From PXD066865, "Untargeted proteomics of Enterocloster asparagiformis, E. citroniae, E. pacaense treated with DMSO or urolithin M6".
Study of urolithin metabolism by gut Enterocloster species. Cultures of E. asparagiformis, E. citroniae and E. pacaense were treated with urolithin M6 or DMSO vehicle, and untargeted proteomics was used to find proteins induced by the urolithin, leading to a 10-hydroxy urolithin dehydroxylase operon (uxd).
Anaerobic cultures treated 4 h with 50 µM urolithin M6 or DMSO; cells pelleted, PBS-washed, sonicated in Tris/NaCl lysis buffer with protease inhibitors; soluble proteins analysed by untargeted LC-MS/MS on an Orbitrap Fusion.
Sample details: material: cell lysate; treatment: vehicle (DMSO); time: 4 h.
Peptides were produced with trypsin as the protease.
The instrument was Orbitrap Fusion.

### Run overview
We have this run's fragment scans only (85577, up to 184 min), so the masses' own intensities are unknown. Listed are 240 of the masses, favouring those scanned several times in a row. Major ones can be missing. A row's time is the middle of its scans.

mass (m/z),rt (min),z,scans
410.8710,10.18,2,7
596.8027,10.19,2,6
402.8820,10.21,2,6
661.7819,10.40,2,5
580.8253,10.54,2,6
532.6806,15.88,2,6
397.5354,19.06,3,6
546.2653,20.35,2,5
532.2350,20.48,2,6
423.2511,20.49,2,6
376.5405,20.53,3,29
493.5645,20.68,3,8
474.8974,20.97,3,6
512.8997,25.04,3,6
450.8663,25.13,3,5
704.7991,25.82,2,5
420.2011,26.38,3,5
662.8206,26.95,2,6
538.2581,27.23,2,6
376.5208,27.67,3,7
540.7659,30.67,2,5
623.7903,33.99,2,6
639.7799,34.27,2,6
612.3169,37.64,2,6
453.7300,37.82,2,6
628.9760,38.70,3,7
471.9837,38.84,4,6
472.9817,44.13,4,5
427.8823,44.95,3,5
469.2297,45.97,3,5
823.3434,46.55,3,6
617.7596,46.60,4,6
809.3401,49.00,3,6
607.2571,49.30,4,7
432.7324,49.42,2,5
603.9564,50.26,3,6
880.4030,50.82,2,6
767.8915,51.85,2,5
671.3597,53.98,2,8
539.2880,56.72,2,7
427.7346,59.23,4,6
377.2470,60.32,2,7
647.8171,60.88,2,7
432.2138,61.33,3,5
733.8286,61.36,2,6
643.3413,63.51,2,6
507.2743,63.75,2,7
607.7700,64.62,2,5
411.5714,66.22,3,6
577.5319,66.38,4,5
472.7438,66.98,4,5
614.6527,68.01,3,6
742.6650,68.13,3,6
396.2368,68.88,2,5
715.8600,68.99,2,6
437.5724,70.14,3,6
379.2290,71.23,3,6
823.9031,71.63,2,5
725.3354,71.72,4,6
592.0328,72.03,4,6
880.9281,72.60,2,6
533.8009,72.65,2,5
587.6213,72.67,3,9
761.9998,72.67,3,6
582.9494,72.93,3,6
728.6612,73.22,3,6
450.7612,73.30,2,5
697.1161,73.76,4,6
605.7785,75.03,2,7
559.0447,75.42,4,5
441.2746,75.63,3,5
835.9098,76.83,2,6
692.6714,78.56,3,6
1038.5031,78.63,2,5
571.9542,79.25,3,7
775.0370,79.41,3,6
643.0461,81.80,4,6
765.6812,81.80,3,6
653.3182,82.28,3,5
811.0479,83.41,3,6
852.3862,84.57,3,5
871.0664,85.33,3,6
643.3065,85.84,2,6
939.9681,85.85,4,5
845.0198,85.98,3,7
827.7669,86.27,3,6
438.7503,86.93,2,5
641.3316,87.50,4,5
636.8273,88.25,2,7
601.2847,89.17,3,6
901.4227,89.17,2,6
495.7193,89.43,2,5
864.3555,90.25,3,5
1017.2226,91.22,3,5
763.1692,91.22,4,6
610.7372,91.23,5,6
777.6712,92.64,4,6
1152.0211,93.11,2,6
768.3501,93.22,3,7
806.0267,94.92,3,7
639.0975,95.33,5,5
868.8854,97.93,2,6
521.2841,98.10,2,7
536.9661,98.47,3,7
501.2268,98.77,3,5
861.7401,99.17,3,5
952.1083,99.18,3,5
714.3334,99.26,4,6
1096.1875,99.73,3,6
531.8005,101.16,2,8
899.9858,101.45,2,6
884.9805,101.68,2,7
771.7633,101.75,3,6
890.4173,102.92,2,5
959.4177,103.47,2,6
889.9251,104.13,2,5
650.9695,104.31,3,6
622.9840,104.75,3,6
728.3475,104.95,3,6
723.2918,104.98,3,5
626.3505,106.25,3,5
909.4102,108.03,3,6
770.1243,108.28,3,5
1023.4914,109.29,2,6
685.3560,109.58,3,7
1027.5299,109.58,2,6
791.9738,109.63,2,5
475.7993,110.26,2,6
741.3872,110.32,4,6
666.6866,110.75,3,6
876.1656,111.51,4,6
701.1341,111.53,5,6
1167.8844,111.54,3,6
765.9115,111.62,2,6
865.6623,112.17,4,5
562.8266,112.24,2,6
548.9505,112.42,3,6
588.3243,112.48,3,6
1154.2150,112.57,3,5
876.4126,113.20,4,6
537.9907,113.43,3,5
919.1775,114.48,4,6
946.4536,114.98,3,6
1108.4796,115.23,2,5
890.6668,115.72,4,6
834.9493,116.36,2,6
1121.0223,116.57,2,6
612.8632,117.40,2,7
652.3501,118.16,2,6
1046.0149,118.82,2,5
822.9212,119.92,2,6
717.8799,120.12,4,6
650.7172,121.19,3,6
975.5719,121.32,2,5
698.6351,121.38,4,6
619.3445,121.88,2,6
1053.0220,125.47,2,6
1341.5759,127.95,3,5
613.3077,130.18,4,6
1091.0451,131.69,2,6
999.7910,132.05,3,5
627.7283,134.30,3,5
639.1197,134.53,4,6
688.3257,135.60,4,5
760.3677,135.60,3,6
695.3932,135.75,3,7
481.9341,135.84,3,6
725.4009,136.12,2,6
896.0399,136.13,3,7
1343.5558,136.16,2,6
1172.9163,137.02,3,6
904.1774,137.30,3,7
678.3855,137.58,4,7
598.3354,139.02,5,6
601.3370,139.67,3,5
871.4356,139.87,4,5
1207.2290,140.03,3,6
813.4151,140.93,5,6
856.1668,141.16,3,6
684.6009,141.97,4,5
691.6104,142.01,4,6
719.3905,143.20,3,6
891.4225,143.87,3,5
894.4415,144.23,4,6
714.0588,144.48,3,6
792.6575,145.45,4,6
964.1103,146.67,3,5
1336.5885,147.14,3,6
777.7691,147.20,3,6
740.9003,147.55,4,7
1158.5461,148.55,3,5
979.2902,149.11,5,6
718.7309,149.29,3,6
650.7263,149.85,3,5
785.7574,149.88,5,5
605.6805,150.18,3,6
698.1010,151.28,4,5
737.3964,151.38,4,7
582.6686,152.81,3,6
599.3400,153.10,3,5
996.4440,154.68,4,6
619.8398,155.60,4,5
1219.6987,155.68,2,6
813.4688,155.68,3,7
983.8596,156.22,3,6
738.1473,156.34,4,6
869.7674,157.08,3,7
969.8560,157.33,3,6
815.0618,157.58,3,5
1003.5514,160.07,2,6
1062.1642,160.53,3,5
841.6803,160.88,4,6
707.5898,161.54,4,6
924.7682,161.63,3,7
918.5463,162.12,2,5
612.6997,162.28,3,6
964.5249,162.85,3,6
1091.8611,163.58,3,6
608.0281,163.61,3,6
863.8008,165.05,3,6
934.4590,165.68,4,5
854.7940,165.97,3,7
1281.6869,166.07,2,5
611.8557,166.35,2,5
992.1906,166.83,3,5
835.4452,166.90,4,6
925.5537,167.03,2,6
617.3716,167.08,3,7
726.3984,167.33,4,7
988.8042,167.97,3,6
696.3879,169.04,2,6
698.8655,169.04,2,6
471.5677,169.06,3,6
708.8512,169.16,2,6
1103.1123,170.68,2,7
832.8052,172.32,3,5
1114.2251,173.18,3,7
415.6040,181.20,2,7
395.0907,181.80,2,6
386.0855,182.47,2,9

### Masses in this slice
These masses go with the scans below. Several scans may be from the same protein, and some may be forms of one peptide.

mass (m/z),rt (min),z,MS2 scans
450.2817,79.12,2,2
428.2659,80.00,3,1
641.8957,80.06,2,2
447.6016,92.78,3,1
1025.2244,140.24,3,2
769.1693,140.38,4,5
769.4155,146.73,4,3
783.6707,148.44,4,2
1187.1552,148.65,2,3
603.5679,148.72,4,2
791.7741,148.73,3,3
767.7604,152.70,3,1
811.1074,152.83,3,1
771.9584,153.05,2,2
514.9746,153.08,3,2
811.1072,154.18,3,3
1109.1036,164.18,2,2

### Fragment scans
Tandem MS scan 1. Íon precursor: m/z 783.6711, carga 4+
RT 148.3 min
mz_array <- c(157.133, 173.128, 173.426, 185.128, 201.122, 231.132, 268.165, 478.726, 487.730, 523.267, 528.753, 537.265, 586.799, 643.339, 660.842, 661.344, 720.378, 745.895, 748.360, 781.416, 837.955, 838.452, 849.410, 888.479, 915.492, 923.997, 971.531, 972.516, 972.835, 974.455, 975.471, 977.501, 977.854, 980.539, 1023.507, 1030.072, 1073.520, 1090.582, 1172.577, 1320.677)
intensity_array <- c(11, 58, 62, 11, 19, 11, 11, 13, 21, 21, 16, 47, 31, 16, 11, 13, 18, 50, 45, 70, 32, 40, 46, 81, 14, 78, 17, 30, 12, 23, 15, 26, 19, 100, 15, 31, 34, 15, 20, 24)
Best match: SLGSNNK[Carboxymethyl]TNVVLATLAGLTELKTPEEFAR, probability 0.65 or other, probability 0.35
Source protein: Small ribosomal subunit protein uS5 (rpsE, C0CVH0, [Clostridium] asparagiforme), if the peptide is right
Peak identities: 748.36: y6, 849.41: y7, 977.50: y8, 1090.58: y9, 1320.68: y11, 660.84: y11^2, 745.90: y13^2, 781.42: y14^2, 837.96: y15^2, 888.48: y16^2, 924.00: y17^2, 980.54: y18^2, 1030.07: y19^2, 977.85: y27^3, 201.12: b2, 974.46: b9, 487.73: b9^2, 1073.52: b10, 537.27: b10^2, 586.80: b11^2, 643.34: b12^2, 915.49: y17-NH3^2, 971.53: y18-H2O^2, 478.73: b9-H2O^2, 528.75: b10-NH3^2, 720.38: b14-H2O^2, 173.13: a2, 157.13: internal LA-CO, 185.13: internal LA, 661.34: y11^2 13C, 838.45: y15^2 13C

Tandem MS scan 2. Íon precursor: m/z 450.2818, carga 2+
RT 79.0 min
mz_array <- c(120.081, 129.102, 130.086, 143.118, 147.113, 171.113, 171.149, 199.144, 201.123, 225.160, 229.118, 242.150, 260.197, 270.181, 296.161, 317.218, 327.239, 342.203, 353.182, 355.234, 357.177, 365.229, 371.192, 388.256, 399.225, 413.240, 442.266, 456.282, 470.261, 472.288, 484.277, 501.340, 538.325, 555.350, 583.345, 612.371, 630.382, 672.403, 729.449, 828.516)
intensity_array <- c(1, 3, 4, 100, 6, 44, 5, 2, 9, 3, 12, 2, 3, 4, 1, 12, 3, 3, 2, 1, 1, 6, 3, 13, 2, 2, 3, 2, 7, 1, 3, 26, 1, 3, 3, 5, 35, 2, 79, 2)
Best match: AVVELAGIK, probability 0.99
Source protein: Small ribosomal subunit protein uS5 (rpsE, C0CVH0, [Clostridium] asparagiforme)
Peak identities: 147.11: y1, 260.20: y2, 317.22: y3, 388.26: y4, 501.34: y5, 630.38: y6, 729.45: y7, 365.23: y7^2, 828.52: y8, 171.11: b2, 270.18: b3, 399.23: b4, 583.35: b6, 129.10: y1-H2O, 130.09: y1-NH3, 612.37: y6-H2O, 143.12: a2, 555.35: a6, 171.15: internal VV-CO, 199.14: internal VV, 201.12: internal VE-CO, 229.12: internal VE, 242.15: internal LAG, 342.20: internal VEL, 355.23: internal LAGI, 371.19: internal ELAG, 413.24: internal VELA

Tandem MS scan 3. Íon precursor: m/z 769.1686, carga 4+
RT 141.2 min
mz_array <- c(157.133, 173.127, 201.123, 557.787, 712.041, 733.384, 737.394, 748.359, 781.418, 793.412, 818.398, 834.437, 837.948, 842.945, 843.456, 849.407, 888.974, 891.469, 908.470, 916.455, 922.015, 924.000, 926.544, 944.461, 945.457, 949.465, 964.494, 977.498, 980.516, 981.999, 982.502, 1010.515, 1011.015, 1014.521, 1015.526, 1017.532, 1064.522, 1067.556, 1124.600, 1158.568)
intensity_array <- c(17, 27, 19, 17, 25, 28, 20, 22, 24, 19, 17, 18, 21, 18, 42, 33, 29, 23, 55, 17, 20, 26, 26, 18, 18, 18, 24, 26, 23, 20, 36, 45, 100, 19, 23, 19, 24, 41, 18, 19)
Best match: SLGSNNKTNVVLATLAGLTELKTPEEFAR, probability 0.90
Source protein: Small ribosomal subunit protein uS5 (rpsE, C0CVH0, [Clostridium] asparagiforme)
Peak identities: 748.36: y6, 849.41: y7, 977.50: y8, 781.42: y14^2, 837.95: y15^2, 924.00: y17^2, 201.12: b2, 916.46: b9, 1015.53: b10, 557.79: b11^2, 737.39: y13-NH3^2, 173.13: a2

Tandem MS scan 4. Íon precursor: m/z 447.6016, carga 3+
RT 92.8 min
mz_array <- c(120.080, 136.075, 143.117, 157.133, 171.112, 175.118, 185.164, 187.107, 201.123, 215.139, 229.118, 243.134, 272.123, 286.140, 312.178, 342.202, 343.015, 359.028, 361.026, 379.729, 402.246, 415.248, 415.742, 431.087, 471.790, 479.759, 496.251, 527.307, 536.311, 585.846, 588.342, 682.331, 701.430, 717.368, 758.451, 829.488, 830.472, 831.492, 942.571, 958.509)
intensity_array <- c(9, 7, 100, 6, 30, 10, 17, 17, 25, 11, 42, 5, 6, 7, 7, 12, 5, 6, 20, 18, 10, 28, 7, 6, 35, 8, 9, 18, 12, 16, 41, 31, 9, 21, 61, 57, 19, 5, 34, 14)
Compared with scan 2, the neutral mass is about 441.23 Da heavier. Shared peaks include scan 2's b2. Moved by the same mass: that scan's y1 to 588.34 (y4 here), y2 to 701.43 (y5 here), y3 to 758.45 (y6 here), y4 to 829.49 (y7 here), y5 to 942.57 (y8 here).
Best match: AVVELAGIK[Carboxymethyl]NIR, probability 0.75 or other, probability 0.25
Source protein: Small ribosomal subunit protein uS5 (rpsE, C0CVH0, [Clostridium] asparagiforme), if the peptide is right
Peak identities: 175.12: y1, 402.25: y3, 588.34: y4, 701.43: y5, 758.45: y6, 379.73: y6^2, 829.49: y7, 415.25: y7^2, 942.57: y8, 471.79: y8^2, 536.31: y9^2, 585.85: y10^2, 171.11: b2, 143.12: a2, 201.12: internal VE-CO, 215.14: internal EL-CO, 229.12: internal VE, 243.13: internal EL, 342.20: internal VEL

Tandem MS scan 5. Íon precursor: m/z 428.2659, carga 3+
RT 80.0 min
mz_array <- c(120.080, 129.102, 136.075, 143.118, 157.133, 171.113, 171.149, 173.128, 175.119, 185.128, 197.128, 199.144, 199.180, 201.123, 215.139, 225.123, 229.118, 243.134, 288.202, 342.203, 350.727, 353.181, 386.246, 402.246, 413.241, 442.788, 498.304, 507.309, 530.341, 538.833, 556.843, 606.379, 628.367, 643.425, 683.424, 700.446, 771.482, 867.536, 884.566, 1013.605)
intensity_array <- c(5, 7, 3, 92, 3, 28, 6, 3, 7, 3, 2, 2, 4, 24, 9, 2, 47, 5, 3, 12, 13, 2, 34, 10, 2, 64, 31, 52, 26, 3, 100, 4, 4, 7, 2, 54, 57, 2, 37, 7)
Relative to scan 2, the neutral mass is about 383.23 Da heavier. The peaks in common include that scan's b2. Shifted by that mass: scan 2's y1 to 530.34 (y4 here), y2 to 643.43 (y5 here), y3 to 700.45 (y6 here), y4 to 771.48 (y7 here), y5 to 884.57 (y8 here).
Best match: AVVELAGIKNIR, probability 0.99
Source protein: Small ribosomal subunit protein uS5 (rpsE, C0CVH0, [Clostridium] asparagiforme)
Peak identities: 175.12: y1, 288.20: y2, 402.25: y3, 530.34: y4, 643.43: y5, 700.45: y6, 350.73: y6^2, 771.48: y7, 386.25: y7^2, 884.57: y8, 442.79: y8^2, 1013.61: y9, 507.31: y9^2, 556.84: y10^2, 606.38: y11^2, 171.11: b2, 683.42: y6-NH3, 867.54: y8-NH3, 143.12: a2, 157.13: internal LA-CO, 171.15: internal VV-CO, 185.13: internal LA, 199.14: internal VV, 201.12: internal VE-CO, 215.14: internal EL-CO, 225.12: internal EL-H2O, 229.12: internal VE, 243.13: internal EL, 342.20: internal VEL, 413.24: internal VELA

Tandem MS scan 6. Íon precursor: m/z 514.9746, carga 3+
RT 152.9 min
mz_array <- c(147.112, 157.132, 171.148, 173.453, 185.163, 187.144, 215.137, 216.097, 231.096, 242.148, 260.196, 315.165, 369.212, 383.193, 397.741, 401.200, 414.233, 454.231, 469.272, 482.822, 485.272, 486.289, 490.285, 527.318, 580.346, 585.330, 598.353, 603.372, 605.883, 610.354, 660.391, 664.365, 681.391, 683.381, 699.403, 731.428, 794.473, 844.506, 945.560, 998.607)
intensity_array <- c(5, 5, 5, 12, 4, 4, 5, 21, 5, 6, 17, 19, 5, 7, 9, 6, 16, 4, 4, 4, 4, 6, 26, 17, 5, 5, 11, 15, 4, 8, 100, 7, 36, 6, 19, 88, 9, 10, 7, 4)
Best match: TNVVLATLAGLTELK, probability 0.99
Source protein: Small ribosomal subunit protein uS5 (rpsE, C0CVH0, [Clostridium] asparagiforme)
Peak identities: 147.11: y1, 260.20: y2, 490.29: y4, 603.37: y5, 660.39: y6, 731.43: y7, 844.51: y8, 945.56: y9, 216.10: b2, 315.17: b3, 414.23: b4, 527.32: b5, 598.35: b6, 699.40: b7, 580.35: b6-H2O, 681.39: b7-H2O, 794.47: b8-H2O, 187.14: internal TL-CO, 215.14: internal TL, 231.10: internal TE, 242.15: internal LAG, 401.20: internal GLTE

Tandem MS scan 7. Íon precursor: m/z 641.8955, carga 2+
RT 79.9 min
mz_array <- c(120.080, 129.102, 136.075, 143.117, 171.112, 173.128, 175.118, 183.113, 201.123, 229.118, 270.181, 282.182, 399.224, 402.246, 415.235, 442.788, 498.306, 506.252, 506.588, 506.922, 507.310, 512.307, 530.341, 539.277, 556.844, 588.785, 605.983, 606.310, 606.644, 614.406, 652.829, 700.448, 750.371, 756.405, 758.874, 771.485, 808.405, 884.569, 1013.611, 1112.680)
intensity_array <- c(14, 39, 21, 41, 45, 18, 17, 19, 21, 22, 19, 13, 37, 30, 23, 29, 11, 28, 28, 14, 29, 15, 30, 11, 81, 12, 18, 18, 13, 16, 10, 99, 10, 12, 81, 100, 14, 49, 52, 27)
Same neutral mass as scan 5, at another charge and at about the same time. Recurring here: that scan's y4, y6, y7, y8, y8^2, y9, y9^2 and y10^2.
Best match: AVVELAGIKNIR, probability 0.99
Source protein: Small ribosomal subunit protein uS5 (rpsE, C0CVH0, [Clostridium] asparagiforme)
Peak identities: 175.12: y1, 402.25: y3, 530.34: y4, 700.45: y6, 771.49: y7, 884.57: y8, 442.79: y8^2, 1013.61: y9, 507.31: y9^2, 1112.68: y10, 556.84: y10^2, 171.11: b2, 270.18: b3, 399.22: b4, 512.31: b5, 143.12: a2, 201.12: internal VE-CO, 229.12: internal VE

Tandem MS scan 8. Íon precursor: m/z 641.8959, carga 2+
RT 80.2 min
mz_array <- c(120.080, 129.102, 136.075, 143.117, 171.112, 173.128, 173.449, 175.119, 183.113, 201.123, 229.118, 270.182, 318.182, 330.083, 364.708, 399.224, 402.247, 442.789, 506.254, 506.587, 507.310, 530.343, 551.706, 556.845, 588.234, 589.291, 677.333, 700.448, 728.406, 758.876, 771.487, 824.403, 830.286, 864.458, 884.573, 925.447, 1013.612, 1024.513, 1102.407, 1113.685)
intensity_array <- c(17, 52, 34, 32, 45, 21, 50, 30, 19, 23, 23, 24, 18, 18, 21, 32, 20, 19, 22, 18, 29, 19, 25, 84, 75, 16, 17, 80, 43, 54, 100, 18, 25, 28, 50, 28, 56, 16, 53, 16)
Same precursor as scan 7 and at about the same time. Shared peaks include scan 7's y4, y6, y7, y8, y8^2, y9, y9^2 and y10^2.
Best match: AVVELAGIKNIR, probability 0.99
Source protein: Small ribosomal subunit protein uS5 (rpsE, C0CVH0, [Clostridium] asparagiforme)
Peak identities: 175.12: y1, 402.25: y3, 530.34: y4, 700.45: y6, 771.49: y7, 884.57: y8, 442.79: y8^2, 1013.61: y9, 507.31: y9^2, 556.85: y10^2, 171.11: b2, 270.18: b3, 399.22: b4, 143.12: a2, 201.12: internal VE-CO, 229.12: internal VE

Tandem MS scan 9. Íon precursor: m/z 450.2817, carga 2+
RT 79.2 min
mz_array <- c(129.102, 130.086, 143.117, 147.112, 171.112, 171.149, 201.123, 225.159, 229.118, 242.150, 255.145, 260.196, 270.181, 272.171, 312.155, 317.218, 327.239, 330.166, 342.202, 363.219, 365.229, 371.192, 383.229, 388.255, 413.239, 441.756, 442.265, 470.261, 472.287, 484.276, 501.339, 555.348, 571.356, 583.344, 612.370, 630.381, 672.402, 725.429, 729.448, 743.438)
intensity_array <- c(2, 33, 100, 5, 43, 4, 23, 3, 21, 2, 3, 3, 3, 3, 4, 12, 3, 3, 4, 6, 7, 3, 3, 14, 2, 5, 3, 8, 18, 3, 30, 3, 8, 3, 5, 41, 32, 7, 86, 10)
Same precursor as scan 2 and at about the same time. The peaks in common include scan 2's y1, y2, y3, y4, y5, y6, y7 and y7^2.
Best match: AVVELAGIK, probability 0.99
Source protein: Small ribosomal subunit protein uS5 (rpsE, C0CVH0, [Clostridium] asparagiforme)
Peak identities: 147.11: y1, 260.20: y2, 317.22: y3, 388.26: y4, 501.34: y5, 630.38: y6, 729.45: y7, 365.23: y7^2, 171.11: b2, 270.18: b3, 583.34: b6, 129.10: y1-H2O, 130.09: y1-NH3, 612.37: y6-H2O, 143.12: a2, 555.35: a6, 201.12: internal VE-CO, 229.12: internal VE, 242.15: internal LAG, 342.20: internal VEL, 371.19: internal ELAG, 413.24: internal VELA

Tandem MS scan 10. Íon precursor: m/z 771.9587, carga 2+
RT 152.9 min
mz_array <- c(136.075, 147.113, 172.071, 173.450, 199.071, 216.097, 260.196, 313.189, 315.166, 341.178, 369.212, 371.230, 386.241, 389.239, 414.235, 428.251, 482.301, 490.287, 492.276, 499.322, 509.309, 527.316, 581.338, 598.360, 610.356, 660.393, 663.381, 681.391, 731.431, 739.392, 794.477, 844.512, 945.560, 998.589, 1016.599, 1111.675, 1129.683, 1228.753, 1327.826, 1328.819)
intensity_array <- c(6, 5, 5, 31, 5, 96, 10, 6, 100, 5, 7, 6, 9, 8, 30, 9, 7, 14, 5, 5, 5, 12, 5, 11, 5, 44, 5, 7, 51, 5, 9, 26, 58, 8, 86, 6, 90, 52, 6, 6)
Same neutral mass as scan 6, at another charge and at about the same time. Recurring here: that scan's b6, y1, y2, y4, y6, y7, y8 and y9.
Best match: TNVVLATLAGLTELK, probability 0.99
Source protein: Small ribosomal subunit protein uS5 (rpsE, C0CVH0, [Clostridium] asparagiforme)
Peak identities: 147.11: y1, 260.20: y2, 389.24: y3, 490.29: y4, 660.39: y6, 731.43: y7, 844.51: y8, 945.56: y9, 1016.60: y10, 1129.68: y11, 1228.75: y12, 1327.83: y13, 216.10: b2, 315.17: b3, 414.24: b4, 527.32: b5, 598.36: b6, 371.23: y3-H2O, 998.59: y10-H2O, 1111.68: y11-H2O, 199.07: b2-NH3, 509.31: b5-H2O, 681.39: b7-H2O, 794.48: b8-H2O, 386.24: a4, 499.32: a5, 313.19: internal NVV, 1328.82: y13 13C

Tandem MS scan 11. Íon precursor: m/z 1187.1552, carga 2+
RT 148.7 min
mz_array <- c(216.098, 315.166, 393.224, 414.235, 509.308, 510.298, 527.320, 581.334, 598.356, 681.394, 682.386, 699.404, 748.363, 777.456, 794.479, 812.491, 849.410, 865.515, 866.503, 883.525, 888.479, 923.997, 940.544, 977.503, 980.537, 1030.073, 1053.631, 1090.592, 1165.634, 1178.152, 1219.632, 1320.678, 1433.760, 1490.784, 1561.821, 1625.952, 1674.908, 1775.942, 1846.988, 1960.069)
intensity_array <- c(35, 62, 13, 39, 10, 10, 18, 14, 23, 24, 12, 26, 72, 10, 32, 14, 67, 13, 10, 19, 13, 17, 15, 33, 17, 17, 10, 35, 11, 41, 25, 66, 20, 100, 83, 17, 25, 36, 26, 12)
Compared with scan 3, the neutral mass is about 700.35 Da lighter. Shared peaks include that scan's y6, y7, y8 and y17^2.
Best match: TNVVLATLAGLTELKTPEEFAR, probability 0.99
Source protein: Small ribosomal subunit protein uS5 (rpsE, C0CVH0, [Clostridium] asparagiforme)
Peak identities: 393.22: y3, 748.36: y6, 849.41: y7, 977.50: y8, 1090.59: y9, 1219.63: y10, 1320.68: y11, 1433.76: y12, 1490.78: y13, 1561.82: y14, 1674.91: y15, 1775.94: y16, 888.48: y16^2, 1846.99: y17, 924.00: y17^2, 1960.07: y18, 980.54: y18^2, 1030.07: y19^2, 216.10: b2, 315.17: b3, 414.24: b4, 527.32: b5, 598.36: b6, 699.40: b7, 812.49: b8, 883.53: b9, 940.54: b10, 1053.63: b11, 1625.95: b16, 509.31: b5-H2O, 510.30: b5-NH3, 581.33: b6-NH3, 681.39: b7-H2O, 794.48: b8-H2O, 865.52: b9-H2O, 866.50: b9-NH3, 1178.15: prec-H2O^2

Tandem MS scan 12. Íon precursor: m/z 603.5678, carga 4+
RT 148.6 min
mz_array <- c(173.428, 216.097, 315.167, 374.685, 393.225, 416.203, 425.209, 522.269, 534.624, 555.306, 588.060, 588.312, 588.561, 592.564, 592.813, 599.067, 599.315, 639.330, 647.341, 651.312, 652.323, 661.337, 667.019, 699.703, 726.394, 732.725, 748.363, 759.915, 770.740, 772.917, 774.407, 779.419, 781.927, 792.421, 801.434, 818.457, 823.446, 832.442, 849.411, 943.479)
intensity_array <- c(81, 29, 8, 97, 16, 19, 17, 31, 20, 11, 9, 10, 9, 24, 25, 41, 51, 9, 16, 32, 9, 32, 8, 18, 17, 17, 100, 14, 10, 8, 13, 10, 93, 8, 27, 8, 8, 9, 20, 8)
Best match: TNVVLATLAGLTELKTPEEFAR, carrying a calcium ion in place of two protons (+37.947 Da) at an undetermined site, probability 0.40 or other, probability 0.60
Source protein: Small ribosomal subunit protein uS5 (rpsE, C0CVH0, [Clostridium] asparagiforme), if the peptide is right
Peak identities: 393.23: y3, 522.27: y4, 651.31: y5, 748.36: y6, 374.69: y6^2, 849.41: y7, 425.21: y7^2, 699.70: y19^3, 732.73: y20^3, 770.74: y21^3, 216.10: b2, 315.17: b3, 781.93: b15^2, 416.20: y7-H2O^2, 772.92: b15-H2O^2, 823.45: b16-H2O^2, 599.07: prec-H2O^4, 599.32: prec-NH3^4

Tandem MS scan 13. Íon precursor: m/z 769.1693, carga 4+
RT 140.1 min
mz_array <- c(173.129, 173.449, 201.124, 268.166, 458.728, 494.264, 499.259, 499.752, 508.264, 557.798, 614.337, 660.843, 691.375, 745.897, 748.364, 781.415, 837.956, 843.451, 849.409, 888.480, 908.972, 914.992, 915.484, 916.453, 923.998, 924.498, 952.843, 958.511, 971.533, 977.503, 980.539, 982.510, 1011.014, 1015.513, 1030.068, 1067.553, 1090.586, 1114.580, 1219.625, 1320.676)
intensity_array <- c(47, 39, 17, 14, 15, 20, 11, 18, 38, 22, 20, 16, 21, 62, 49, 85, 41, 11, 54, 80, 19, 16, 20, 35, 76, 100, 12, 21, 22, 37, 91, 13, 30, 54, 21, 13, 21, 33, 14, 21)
Same precursor as scan 3. Shared peaks include that scan's b10, b11^2, y6, y7, y8, y14^2, y15^2 and y17^2.
Best match: SLGSNNKTNVVLATLAGLTELKTPEEFAR, probability 0.99
Source protein: Small ribosomal subunit protein uS5 (rpsE, C0CVH0, [Clostridium] asparagiforme)
Peak identities: 748.36: y6, 849.41: y7, 977.50: y8, 1090.59: y9, 1219.63: y10, 1320.68: y11, 660.84: y11^2, 745.90: y13^2, 781.42: y14^2, 837.96: y15^2, 888.48: y16^2, 924.00: y17^2, 980.54: y18^2, 1030.07: y19^2, 958.51: y27^3, 201.12: b2, 916.45: b9, 458.73: b9^2, 1015.51: b10, 508.26: b10^2, 1114.58: b11, 557.80: b11^2, 614.34: b12^2, 914.99: y17-H2O^2, 915.48: y17-NH3^2, 971.53: y18-H2O^2, 499.26: b10-H2O^2, 499.75: b10-NH3^2, 691.38: b14-H2O^2, 173.13: a2, 924.50: y17^2 13C

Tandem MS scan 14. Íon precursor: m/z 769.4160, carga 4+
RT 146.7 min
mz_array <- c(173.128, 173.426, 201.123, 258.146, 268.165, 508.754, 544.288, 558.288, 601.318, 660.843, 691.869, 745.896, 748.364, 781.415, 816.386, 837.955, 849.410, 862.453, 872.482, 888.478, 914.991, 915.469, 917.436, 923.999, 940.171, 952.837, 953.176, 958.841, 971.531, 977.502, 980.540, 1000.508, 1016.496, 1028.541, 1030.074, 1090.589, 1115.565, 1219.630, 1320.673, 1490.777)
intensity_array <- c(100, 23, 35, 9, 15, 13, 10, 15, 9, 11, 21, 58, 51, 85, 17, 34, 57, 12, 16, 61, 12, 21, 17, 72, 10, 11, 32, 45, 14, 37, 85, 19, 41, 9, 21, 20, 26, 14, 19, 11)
Best match: SLGSN[Deamidated]NKTNVVLATLAGLTELKTPEEFAR, probability 0.35 or SLGSNN[Deamidated]KTNVVLATLAGLTELKTPEEFAR, probability 0.35 or SLGSNNKTN[Deamidated]VVLATLAGLTELKTPEEFAR, probability 0.25
Localization is not certain.
Source protein: Small ribosomal subunit protein uS5 (rpsE, C0CVH0, [Clostridium] asparagiforme)
Peak identities, assuming the first: 748.36: y6, 849.41: y7, 977.50: y8, 1090.59: y9, 1219.63: y10, 1320.67: y11, 660.84: y11^2, 1490.78: y13, 745.90: y13^2, 781.42: y14^2, 837.96: y15^2, 888.48: y16^2, 924.00: y17^2, 980.54: y18^2, 1030.07: y19^2, 872.48: y24^3, 958.84: y27^3, 201.12: b2, 258.15: b3, 917.44: b9, 1016.50: b10, 508.75: b10^2, 1115.57: b11, 558.29: b11^2, 601.32: y10-H2O^2, 914.99: y17-H2O^2, 971.53: y18-H2O^2, 691.87: b14-H2O^2, 173.13: a2

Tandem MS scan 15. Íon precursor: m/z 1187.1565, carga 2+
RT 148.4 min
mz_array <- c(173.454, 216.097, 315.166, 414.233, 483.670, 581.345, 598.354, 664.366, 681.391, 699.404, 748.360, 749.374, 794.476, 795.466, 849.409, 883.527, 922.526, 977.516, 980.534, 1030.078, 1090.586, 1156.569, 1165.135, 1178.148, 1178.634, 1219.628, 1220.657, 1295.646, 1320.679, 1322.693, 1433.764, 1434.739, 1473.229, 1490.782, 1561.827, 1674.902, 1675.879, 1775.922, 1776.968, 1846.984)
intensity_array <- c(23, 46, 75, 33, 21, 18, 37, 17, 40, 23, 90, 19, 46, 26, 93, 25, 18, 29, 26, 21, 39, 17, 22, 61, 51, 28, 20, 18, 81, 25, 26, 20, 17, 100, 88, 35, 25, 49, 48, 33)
The same precursor as scan 11 and at about the same time. Recurring here: that scan's y11, y12, y13, y14, y15, y17, y18^2 and y19^2.
Best match: TNVVLATLAGLTELKTPEEFAR, probability 0.99
Source protein: Small ribosomal subunit protein uS5 (rpsE, C0CVH0, [Clostridium] asparagiforme)
Peak identities: 748.36: y6, 849.41: y7, 977.52: y8, 1090.59: y9, 1219.63: y10, 1320.68: y11, 1433.76: y12, 1490.78: y13, 1561.83: y14, 1674.90: y15, 1846.98: y17, 980.53: y18^2, 1030.08: y19^2, 216.10: b2, 315.17: b3, 414.23: b4, 598.35: b6, 699.40: b7, 883.53: b9, 681.39: b7-H2O, 794.48: b8-H2O, 795.47: b8-NH3, 922.53: b10-H2O, 1178.15: prec-H2O^2, 1178.63: prec-NH3^2

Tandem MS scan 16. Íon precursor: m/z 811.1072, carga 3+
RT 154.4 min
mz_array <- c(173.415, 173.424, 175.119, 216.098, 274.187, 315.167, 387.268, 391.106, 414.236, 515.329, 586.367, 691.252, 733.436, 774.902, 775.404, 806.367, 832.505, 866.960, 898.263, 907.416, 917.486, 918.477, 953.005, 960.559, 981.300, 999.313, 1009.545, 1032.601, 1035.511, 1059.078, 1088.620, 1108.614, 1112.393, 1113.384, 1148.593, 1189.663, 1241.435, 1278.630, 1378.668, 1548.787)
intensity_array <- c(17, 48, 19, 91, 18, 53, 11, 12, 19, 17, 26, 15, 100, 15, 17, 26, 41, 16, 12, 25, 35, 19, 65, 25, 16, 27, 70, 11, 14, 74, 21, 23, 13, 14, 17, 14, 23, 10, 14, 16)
Best match: unknown

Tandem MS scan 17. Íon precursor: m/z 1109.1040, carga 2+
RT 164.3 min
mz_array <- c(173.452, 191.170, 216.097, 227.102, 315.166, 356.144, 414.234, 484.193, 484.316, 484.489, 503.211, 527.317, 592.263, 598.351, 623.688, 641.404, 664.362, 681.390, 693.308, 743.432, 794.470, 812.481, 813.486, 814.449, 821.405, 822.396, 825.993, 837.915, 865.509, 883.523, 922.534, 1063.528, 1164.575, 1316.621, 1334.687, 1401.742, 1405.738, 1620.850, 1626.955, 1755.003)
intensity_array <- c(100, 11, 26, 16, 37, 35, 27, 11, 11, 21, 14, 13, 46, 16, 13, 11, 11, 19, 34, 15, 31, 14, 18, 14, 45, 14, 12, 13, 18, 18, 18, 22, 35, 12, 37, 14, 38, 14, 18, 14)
Against scan 11, this peptide measures about 156.10 Da lighter. Recurring here: scan 11's b2, b3, b4, b5, b6, b8 and b9. Moved by the same mass: that scan's y6 to 592.26 (y5 here), y7 to 693.31 (y6 here), y8 to 821.41 (y7 here), y10 to 1063.53 (y9 here), y11 to 1164.58 (y10 here).
Best match: TNVVLATLAGLTELKTPEEFA, probability 0.99
Source protein: Small ribosomal subunit protein uS5 (rpsE, C0CVH0, [Clostridium] asparagiforme)
Peak identities: 592.26: y5, 693.31: y6, 821.41: y7, 1063.53: y9, 1164.58: y10, 1334.69: y12, 1405.74: y13, 216.10: b2, 315.17: b3, 414.23: b4, 527.32: b5, 598.35: b6, 812.48: b8, 883.52: b9, 813.49: b16^2, 681.39: b7-H2O, 794.47: b8-H2O, 865.51: b9-H2O, 922.53: b10-H2O, 227.10: internal PE, 356.14: internal PEE, 503.21: internal PEEF

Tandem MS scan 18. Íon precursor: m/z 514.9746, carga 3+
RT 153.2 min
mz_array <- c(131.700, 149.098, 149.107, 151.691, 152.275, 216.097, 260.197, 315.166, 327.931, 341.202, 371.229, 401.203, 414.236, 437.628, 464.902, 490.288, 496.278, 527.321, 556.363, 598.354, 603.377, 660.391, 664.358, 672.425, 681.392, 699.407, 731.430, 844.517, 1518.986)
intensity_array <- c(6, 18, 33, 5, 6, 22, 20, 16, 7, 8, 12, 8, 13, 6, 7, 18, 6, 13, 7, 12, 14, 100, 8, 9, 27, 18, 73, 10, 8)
Same precursor as scan 6 and at about the same time. Recurring here: that scan's b6, b7, y2, y4, y5, y6, y7 and y8.
Best match: TNVVLATLAGLTELK, probability 0.99
Source protein: Small ribosomal subunit protein uS5 (rpsE, C0CVH0, [Clostridium] asparagiforme)
Peak identities: 260.20: y2, 490.29: y4, 603.38: y5, 660.39: y6, 731.43: y7, 844.52: y8, 216.10: b2, 315.17: b3, 414.24: b4, 527.32: b5, 598.35: b6, 699.41: b7, 371.23: y3-H2O, 681.39: b7-H2O, 401.20: internal GLTE

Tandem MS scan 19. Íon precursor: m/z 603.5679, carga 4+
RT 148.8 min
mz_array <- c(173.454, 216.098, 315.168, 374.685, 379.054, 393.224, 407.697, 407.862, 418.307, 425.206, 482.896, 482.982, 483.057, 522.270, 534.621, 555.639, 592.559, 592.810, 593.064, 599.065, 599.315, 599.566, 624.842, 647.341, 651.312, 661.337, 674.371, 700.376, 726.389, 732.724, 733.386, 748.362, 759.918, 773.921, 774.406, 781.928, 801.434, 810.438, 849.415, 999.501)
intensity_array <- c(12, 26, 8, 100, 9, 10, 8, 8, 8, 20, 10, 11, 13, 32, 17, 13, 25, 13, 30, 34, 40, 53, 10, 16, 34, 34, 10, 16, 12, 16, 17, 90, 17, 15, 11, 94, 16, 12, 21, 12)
Best match: TNVVLATLAGLTELKTPEEFAR + a calcium ion in place of two protons (+37.947 Da) (site open), probability 0.40 or other, probability 0.60
Source protein: Small ribosomal subunit protein uS5 (rpsE, C0CVH0, [Clostridium] asparagiforme), if the peptide is right
Peak identities: 393.22: y3, 522.27: y4, 651.31: y5, 748.36: y6, 374.69: y6^2, 849.42: y7, 425.21: y7^2, 732.72: y20^3, 216.10: b2, 315.17: b3, 781.93: b15^2, 599.07: prec-H2O^4, 599.32: prec-NH3^4, 599.57: prec-NH3^4 13C

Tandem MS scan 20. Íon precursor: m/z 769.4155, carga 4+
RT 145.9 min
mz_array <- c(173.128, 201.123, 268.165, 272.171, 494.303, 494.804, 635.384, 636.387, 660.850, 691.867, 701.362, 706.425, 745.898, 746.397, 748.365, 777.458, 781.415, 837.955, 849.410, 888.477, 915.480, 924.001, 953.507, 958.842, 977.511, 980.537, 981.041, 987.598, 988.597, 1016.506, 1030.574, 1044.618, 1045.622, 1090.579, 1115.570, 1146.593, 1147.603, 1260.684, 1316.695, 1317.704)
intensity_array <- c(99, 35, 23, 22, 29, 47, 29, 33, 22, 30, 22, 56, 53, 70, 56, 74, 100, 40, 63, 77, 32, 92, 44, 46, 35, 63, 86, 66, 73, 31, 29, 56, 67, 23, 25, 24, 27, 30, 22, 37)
Best match: SLGSNNKTN[Deamidated]VVLATLAGLTELKTPEEFAR, probability 0.35 or SLGSN[Deamidated]NKTNVVLATLAGLTELKTPEEFAR, probability 0.30 or SLGSNN[Deamidated]KTNVVLATLAGLTELKTPEEFAR, probability 0.25
Localization is not certain.
Source protein: Small ribosomal subunit protein uS5 (rpsE, C0CVH0, [Clostridium] asparagiforme)
Peak identities, assuming the first: 748.37: y6, 849.41: y7, 977.51: y8, 1090.58: y9, 660.85: y11^2, 745.90: y13^2, 781.42: y14^2, 837.96: y15^2, 888.48: y16^2, 924.00: y17^2, 980.54: y18^2, 958.84: y27^3, 201.12: b2, 701.36: b7, 1016.51: b10, 1115.57: b11, 915.48: y17-NH3^2, 691.87: b14-H2O^2, 173.13: a2, 746.40: y13^2 13C, 981.04: y18^2 13C

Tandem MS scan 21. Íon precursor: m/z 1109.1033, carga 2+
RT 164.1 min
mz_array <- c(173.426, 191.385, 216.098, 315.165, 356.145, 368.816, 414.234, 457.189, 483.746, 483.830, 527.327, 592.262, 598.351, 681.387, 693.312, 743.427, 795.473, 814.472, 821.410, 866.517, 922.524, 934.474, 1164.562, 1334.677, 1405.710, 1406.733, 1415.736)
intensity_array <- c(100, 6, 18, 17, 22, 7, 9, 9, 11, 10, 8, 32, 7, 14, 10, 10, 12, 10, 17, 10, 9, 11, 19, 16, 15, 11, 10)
The same precursor as scan 17 and at about the same time. Recurring here: that scan's b5, b6, y5, y6, y7, y10, y12 and y13.
Best match: TNVVLATLAGLTELKTPEEFA, probability 0.99
Source protein: Small ribosomal subunit protein uS5 (rpsE, C0CVH0, [Clostridium] asparagiforme)
Peak identities: 592.26: y5, 693.31: y6, 821.41: y7, 934.47: y8, 1164.56: y10, 1334.68: y12, 1405.71: y13, 216.10: b2, 315.17: b3, 414.23: b4, 527.33: b5, 598.35: b6, 681.39: b7-H2O, 795.47: b8-NH3, 922.52: b10-H2O, 356.15: internal PEE, 457.19: internal TPEE

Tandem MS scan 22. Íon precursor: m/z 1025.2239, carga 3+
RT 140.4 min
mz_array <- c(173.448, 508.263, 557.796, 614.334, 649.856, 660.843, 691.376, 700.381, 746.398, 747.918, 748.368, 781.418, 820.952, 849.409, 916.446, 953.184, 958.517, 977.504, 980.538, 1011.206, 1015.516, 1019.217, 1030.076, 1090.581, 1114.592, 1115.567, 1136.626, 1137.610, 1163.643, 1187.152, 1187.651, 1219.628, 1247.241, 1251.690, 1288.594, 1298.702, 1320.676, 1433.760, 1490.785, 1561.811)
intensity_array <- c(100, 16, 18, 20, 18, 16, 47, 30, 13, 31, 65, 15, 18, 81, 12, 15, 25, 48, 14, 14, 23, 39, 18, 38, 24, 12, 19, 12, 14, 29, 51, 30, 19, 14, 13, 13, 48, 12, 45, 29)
The same neutral mass as scan 13, at another charge and at about the same time. Recurring here: scan 13's y9, y10, y11, y11^2, y14^2, y18^2, y19^2 and y27^3.
Best match: SLGSNNKTNVVLATLAGLTELKTPEEFAR, probability 0.99
Source protein: Small ribosomal subunit protein uS5 (rpsE, C0CVH0, [Clostridium] asparagiforme)
Peak identities: 748.37: y6, 849.41: y7, 977.50: y8, 1090.58: y9, 1219.63: y10, 1320.68: y11, 660.84: y11^2, 1433.76: y12, 1490.79: y13, 1561.81: y14, 781.42: y14^2, 980.54: y18^2, 1030.08: y19^2, 1136.63: y21^2, 1187.15: y22^2, 958.52: y27^3, 916.45: b9, 1015.52: b10, 508.26: b10^2, 1114.59: b11, 557.80: b11^2, 614.33: b12^2, 1298.70: b13, 649.86: b13^2, 700.38: b14^2, 820.95: b17^2, 1163.64: b23^2, 691.38: b14-H2O^2, 747.92: b15-H2O^2, 1019.22: prec-H2O^3, 1187.65: y22^2 13C

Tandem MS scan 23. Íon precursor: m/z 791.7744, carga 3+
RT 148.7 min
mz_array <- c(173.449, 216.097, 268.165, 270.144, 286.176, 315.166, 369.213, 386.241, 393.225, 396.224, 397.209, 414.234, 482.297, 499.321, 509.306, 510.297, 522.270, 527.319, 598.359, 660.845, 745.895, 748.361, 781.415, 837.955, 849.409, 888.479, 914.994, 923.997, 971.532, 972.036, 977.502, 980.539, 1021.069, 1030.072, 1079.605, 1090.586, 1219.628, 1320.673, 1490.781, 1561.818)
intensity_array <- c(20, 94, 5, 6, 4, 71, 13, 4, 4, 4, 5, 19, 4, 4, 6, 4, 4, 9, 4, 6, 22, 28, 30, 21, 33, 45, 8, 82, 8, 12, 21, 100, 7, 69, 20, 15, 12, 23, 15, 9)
Same neutral mass as scan 15, at another charge and at about the same time. Recurring here: scan 15's y8, y9, y10, y11, y13, y14, y18^2 and y19^2.
Best match: TNVVLATLAGLTELKTPEEFAR, probability 0.99
Source protein: Small ribosomal subunit protein uS5 (rpsE, C0CVH0, [Clostridium] asparagiforme)
Peak identities: 393.23: y3, 522.27: y4, 748.36: y6, 849.41: y7, 977.50: y8, 1090.59: y9, 1219.63: y10, 1320.67: y11, 660.85: y11^2, 1490.78: y13, 745.90: y13^2, 1561.82: y14, 781.42: y14^2, 837.96: y15^2, 888.48: y16^2, 924.00: y17^2, 980.54: y18^2, 1030.07: y19^2, 1079.61: y20^2, 216.10: b2, 315.17: b3, 414.23: b4, 527.32: b5, 598.36: b6, 914.99: y17-H2O^2, 971.53: y18-H2O^2, 1021.07: y19-H2O^2, 396.22: b4-H2O, 397.21: b4-NH3, 509.31: b5-H2O, 386.24: a4, 499.32: a5, 268.17: internal LAT-H2O, 286.18: internal LAT, 972.04: y18-H2O^2 13C

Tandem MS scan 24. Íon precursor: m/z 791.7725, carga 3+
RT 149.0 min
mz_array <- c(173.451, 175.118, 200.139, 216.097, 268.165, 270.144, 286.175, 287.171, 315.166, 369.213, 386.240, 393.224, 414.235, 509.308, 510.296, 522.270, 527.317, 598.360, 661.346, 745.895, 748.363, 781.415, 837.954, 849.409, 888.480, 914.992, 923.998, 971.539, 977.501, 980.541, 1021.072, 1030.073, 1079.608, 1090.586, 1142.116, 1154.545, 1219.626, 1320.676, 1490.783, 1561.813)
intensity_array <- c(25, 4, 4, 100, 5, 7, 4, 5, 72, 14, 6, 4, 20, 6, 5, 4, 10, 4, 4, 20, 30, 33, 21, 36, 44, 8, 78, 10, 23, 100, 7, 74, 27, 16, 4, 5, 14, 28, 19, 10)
Same neutral mass as scan 11, at another charge and at about the same time. Shared peaks include scan 11's y10, y11, y13, y14, y16^2, y17^2, y18^2 and y19^2.
Best match: TNVVLATLAGLTELKTPEEFAR, probability 0.99
Source protein: Small ribosomal subunit protein uS5 (rpsE, C0CVH0, [Clostridium] asparagiforme)
Peak identities: 175.12: y1, 393.22: y3, 522.27: y4, 748.36: y6, 849.41: y7, 977.50: y8, 1090.59: y9, 1219.63: y10, 1320.68: y11, 1490.78: y13, 745.90: y13^2, 1561.81: y14, 781.42: y14^2, 837.95: y15^2, 888.48: y16^2, 924.00: y17^2, 980.54: y18^2, 1030.07: y19^2, 1079.61: y20^2, 216.10: b2, 315.17: b3, 414.24: b4, 527.32: b5, 598.36: b6, 914.99: y17-H2O^2, 971.54: y18-H2O^2, 1021.07: y19-H2O^2, 509.31: b5-H2O, 510.30: b5-NH3, 287.17: a3, 386.24: a4, 268.17: internal LAT-H2O, 286.18: internal LAT

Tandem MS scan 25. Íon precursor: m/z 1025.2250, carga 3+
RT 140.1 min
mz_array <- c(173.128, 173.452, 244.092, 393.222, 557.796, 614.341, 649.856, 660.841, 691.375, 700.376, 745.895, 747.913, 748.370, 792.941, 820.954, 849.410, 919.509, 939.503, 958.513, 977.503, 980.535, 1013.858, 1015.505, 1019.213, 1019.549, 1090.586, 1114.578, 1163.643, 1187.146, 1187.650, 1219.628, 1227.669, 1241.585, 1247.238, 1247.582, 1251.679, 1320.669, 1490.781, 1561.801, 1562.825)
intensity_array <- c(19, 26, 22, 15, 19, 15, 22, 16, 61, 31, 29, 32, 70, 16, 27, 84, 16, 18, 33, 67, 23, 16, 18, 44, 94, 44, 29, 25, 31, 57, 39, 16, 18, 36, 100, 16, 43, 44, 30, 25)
Same precursor as scan 22 and at about the same time. Shared peaks include scan 22's y10, y11, y11^2, y13, y14, y18^2, y22^2 and y27^3.
Best match: SLGSNNKTNVVLATLAGLTELKTPEEFAR, probability 0.99
Source protein: Small ribosomal subunit protein uS5 (rpsE, C0CVH0, [Clostridium] asparagiforme)
Peak identities: 393.22: y3, 748.37: y6, 849.41: y7, 977.50: y8, 1090.59: y9, 1219.63: y10, 1320.67: y11, 660.84: y11^2, 1490.78: y13, 745.90: y13^2, 1561.80: y14, 980.54: y18^2, 1187.15: y22^2, 939.50: y26^3, 958.51: y27^3, 1015.51: b10, 1114.58: b11, 557.80: b11^2, 1227.67: b12, 614.34: b12^2, 649.86: b13^2, 700.38: b14^2, 820.95: b17^2, 1163.64: b23^2, 691.38: b14-H2O^2, 747.91: b15-H2O^2, 919.51: b19-NH3^2, 173.13: a2, 1019.21: prec-H2O^3, 1019.55: prec-NH3^3, 1187.65: y22^2 13C

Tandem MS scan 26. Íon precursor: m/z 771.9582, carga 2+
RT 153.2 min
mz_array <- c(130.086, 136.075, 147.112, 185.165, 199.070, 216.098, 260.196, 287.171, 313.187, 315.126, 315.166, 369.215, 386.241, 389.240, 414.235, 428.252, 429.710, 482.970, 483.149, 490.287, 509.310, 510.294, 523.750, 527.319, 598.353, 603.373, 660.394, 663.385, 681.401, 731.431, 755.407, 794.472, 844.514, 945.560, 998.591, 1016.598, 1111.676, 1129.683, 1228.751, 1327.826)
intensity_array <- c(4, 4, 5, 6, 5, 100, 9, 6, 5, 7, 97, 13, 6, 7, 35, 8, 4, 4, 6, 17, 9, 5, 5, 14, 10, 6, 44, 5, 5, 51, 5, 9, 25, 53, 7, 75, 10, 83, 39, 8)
Same neutral mass as scan 6, in a different charge state and at about the same time. Recurring here: that scan's y1, y2, y4, y5, y6, y7, y8 and y9.
Best match: TNVVLATLAGLTELK, probability 0.99
Source protein: Small ribosomal subunit protein uS5 (rpsE, C0CVH0, [Clostridium] asparagiforme)
Peak identities: 147.11: y1, 260.20: y2, 389.24: y3, 490.29: y4, 603.37: y5, 660.39: y6, 731.43: y7, 844.51: y8, 945.56: y9, 1016.60: y10, 1129.68: y11, 1228.75: y12, 1327.83: y13, 216.10: b2, 315.17: b3, 414.24: b4, 527.32: b5, 598.35: b6, 130.09: y1-NH3, 998.59: y10-H2O, 1111.68: y11-H2O, 199.07: b2-NH3, 509.31: b5-H2O, 510.29: b5-NH3, 794.47: b8-H2O, 287.17: a3, 386.24: a4, 313.19: internal NVV

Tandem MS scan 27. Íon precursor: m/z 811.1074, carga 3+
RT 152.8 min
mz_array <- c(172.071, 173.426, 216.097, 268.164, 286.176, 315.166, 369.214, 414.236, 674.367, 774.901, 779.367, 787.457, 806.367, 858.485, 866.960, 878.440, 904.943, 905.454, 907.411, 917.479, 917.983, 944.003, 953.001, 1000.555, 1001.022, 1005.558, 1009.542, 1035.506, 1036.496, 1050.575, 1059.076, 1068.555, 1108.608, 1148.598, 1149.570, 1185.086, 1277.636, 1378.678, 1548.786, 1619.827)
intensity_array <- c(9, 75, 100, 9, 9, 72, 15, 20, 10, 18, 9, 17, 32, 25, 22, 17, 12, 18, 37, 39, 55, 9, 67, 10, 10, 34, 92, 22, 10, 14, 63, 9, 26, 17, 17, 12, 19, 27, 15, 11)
Best match: none found

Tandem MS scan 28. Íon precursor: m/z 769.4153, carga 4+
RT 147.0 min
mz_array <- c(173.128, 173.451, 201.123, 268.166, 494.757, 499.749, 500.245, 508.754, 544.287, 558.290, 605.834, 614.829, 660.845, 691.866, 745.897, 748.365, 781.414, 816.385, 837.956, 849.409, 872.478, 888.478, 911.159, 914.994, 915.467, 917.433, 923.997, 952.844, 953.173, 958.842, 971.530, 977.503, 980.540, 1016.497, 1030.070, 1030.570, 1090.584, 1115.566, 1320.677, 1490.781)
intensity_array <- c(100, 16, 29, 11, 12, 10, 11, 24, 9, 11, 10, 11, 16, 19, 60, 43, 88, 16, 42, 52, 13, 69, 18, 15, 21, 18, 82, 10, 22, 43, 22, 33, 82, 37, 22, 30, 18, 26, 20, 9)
Best match: SLGSN[Deamidated]NKTNVVLATLAGLTELKTPEEFAR, probability 0.35 or SLGSNN[Deamidated]KTNVVLATLAGLTELKTPEEFAR, probability 0.35 or SLGSNNKTN[Deamidated]VVLATLAGLTELKTPEEFAR, probability 0.25
Localization is not certain.
Source protein: Small ribosomal subunit protein uS5 (rpsE, C0CVH0, [Clostridium] asparagiforme)
Peak identities, assuming the first: 748.37: y6, 849.41: y7, 977.50: y8, 1090.58: y9, 1320.68: y11, 660.85: y11^2, 1490.78: y13, 745.90: y13^2, 781.41: y14^2, 837.96: y15^2, 888.48: y16^2, 924.00: y17^2, 980.54: y18^2, 1030.07: y19^2, 872.48: y24^3, 958.84: y27^3, 201.12: b2, 917.43: b9, 1016.50: b10, 508.75: b10^2, 1115.57: b11, 558.29: b11^2, 614.83: b12^2, 914.99: y17-H2O^2, 971.53: y18-H2O^2, 499.75: b10-H2O^2, 500.25: b10-NH3^2, 691.87: b14-H2O^2, 173.13: a2, 1030.57: y19^2 13C

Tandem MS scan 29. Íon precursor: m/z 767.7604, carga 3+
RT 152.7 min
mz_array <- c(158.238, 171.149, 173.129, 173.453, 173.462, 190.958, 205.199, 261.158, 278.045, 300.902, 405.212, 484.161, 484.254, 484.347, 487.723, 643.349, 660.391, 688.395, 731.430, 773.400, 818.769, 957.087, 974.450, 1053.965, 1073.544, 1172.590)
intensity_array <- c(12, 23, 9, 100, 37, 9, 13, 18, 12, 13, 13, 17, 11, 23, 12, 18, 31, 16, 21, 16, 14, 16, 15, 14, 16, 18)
Best match: SLGSNNK[Carboxymethyl]TNVVLATLAGLTELK, probability 0.35 or other, probability 0.65
Source protein: Small ribosomal subunit protein uS5 (rpsE, C0CVH0, [Clostridium] asparagiforme), if the peptide is right
Peak identities: 660.39: y6, 731.43: y7, 974.45: b9, 487.72: b9^2, 1172.59: b11, 643.35: b12^2, 173.13: a2

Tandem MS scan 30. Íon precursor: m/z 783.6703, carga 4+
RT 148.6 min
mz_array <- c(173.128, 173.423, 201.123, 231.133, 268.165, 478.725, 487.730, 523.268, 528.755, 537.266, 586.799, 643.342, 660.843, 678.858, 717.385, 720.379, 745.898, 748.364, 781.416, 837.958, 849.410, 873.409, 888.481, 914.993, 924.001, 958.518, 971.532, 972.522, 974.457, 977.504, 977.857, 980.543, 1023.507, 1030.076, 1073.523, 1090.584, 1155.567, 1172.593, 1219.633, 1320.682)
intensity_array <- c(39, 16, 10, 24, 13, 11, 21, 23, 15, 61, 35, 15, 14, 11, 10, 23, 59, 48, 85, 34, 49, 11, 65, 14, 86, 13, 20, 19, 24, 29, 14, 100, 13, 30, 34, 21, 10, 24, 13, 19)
Relative to scan 25, the neutral mass is about 58.00 Da heavier. Shared peaks include scan 25's y7, y8, y9, y10, y11, y11^2, y13^2 and y18^2. Shifted by that mass, divided by the ion's charge: that scan's b10 to 1073.52, b11 to 1172.59, b11^2 to 586.80, b12^2 to 643.34, b13^2 to 678.86.
Best match: SLGSNNK[Carboxymethyl]TNVVLATLAGLTELKTPEEFAR, probability 0.65 or other, probability 0.35
Source protein: Small ribosomal subunit protein uS5 (rpsE, C0CVH0, [Clostridium] asparagiforme), if the peptide is right
Peak identities: 748.36: y6, 849.41: y7, 977.50: y8, 1090.58: y9, 1219.63: y10, 1320.68: y11, 660.84: y11^2, 717.39: y12^2, 745.90: y13^2, 781.42: y14^2, 837.96: y15^2, 888.48: y16^2, 924.00: y17^2, 980.54: y18^2, 1030.08: y19^2, 977.86: y27^3, 201.12: b2, 974.46: b9, 487.73: b9^2, 1073.52: b10, 537.27: b10^2, 1172.59: b11, 586.80: b11^2, 643.34: b12^2, 678.86: b13^2, 914.99: y17-H2O^2, 971.53: y18-H2O^2, 478.73: b9-H2O^2, 528.76: b10-NH3^2, 1155.57: b11-NH3, 720.38: b14-H2O^2, 173.13: a2

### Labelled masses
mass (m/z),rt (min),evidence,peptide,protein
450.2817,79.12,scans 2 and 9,AVVELAGIK,rpsE
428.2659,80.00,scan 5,AVVELAGIKNIR,rpsE
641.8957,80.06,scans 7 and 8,AVVELAGIKNIR,rpsE
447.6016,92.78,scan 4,AVVELAGIK[Carboxymethyl]NIR (uncertain),"rpsE, if the peptide is right"
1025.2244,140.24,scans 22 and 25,SLGSNNKTNVVLATLAGLTELKTPEEFAR,rpsE
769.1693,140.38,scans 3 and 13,SLGSNNKTNVVLATLAGLTELKTPEEFAR,rpsE
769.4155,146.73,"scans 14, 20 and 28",SLGSNNKTN[Deamidated]VVLATLAGLTELKTPEEFAR (site uncertain),rpsE
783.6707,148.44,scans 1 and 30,SLGSNNK[Carboxymethyl]TNVVLATLAGLTELKTPEEFAR (uncertain),"rpsE, if the peptide is right"
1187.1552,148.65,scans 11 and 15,TNVVLATLAGLTELKTPEEFAR,rpsE
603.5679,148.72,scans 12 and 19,"TNVVLATLAGLTELKTPEEFAR, carrying a calcium ion in place of two protons (+37.947 Da) at an undetermined site (only a guess)","rpsE, if the peptide is right"
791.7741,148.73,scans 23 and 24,TNVVLATLAGLTELKTPEEFAR,rpsE
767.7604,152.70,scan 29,SLGSNNK[Carboxymethyl]TNVVLATLAGLTELK (only a guess),"rpsE, if the peptide is right"
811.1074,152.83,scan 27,no label,-
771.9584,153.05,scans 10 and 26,TNVVLATLAGLTELK,rpsE
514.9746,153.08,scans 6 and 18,TNVVLATLAGLTELK,rpsE
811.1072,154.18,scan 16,no label,-
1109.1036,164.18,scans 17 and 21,TNVVLATLAGLTELKTPEEFA,rpsE

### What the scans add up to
- Scans 2, 3, 5, 6, 7, 8, 9, 10, 11, 13, 14, 15, 17, 18, 20, 21, 22, 23, 24, 25, 26 and 28: 6 peptides of Small ribosomal subunit protein uS5 (rpsE, C0CVH0, [Clostridium] asparagiforme). These scans cover residues 116-127 and 130-158 of its 169 residues. Scans 1, 4, 12, 19, 29 and 30 may belong here too.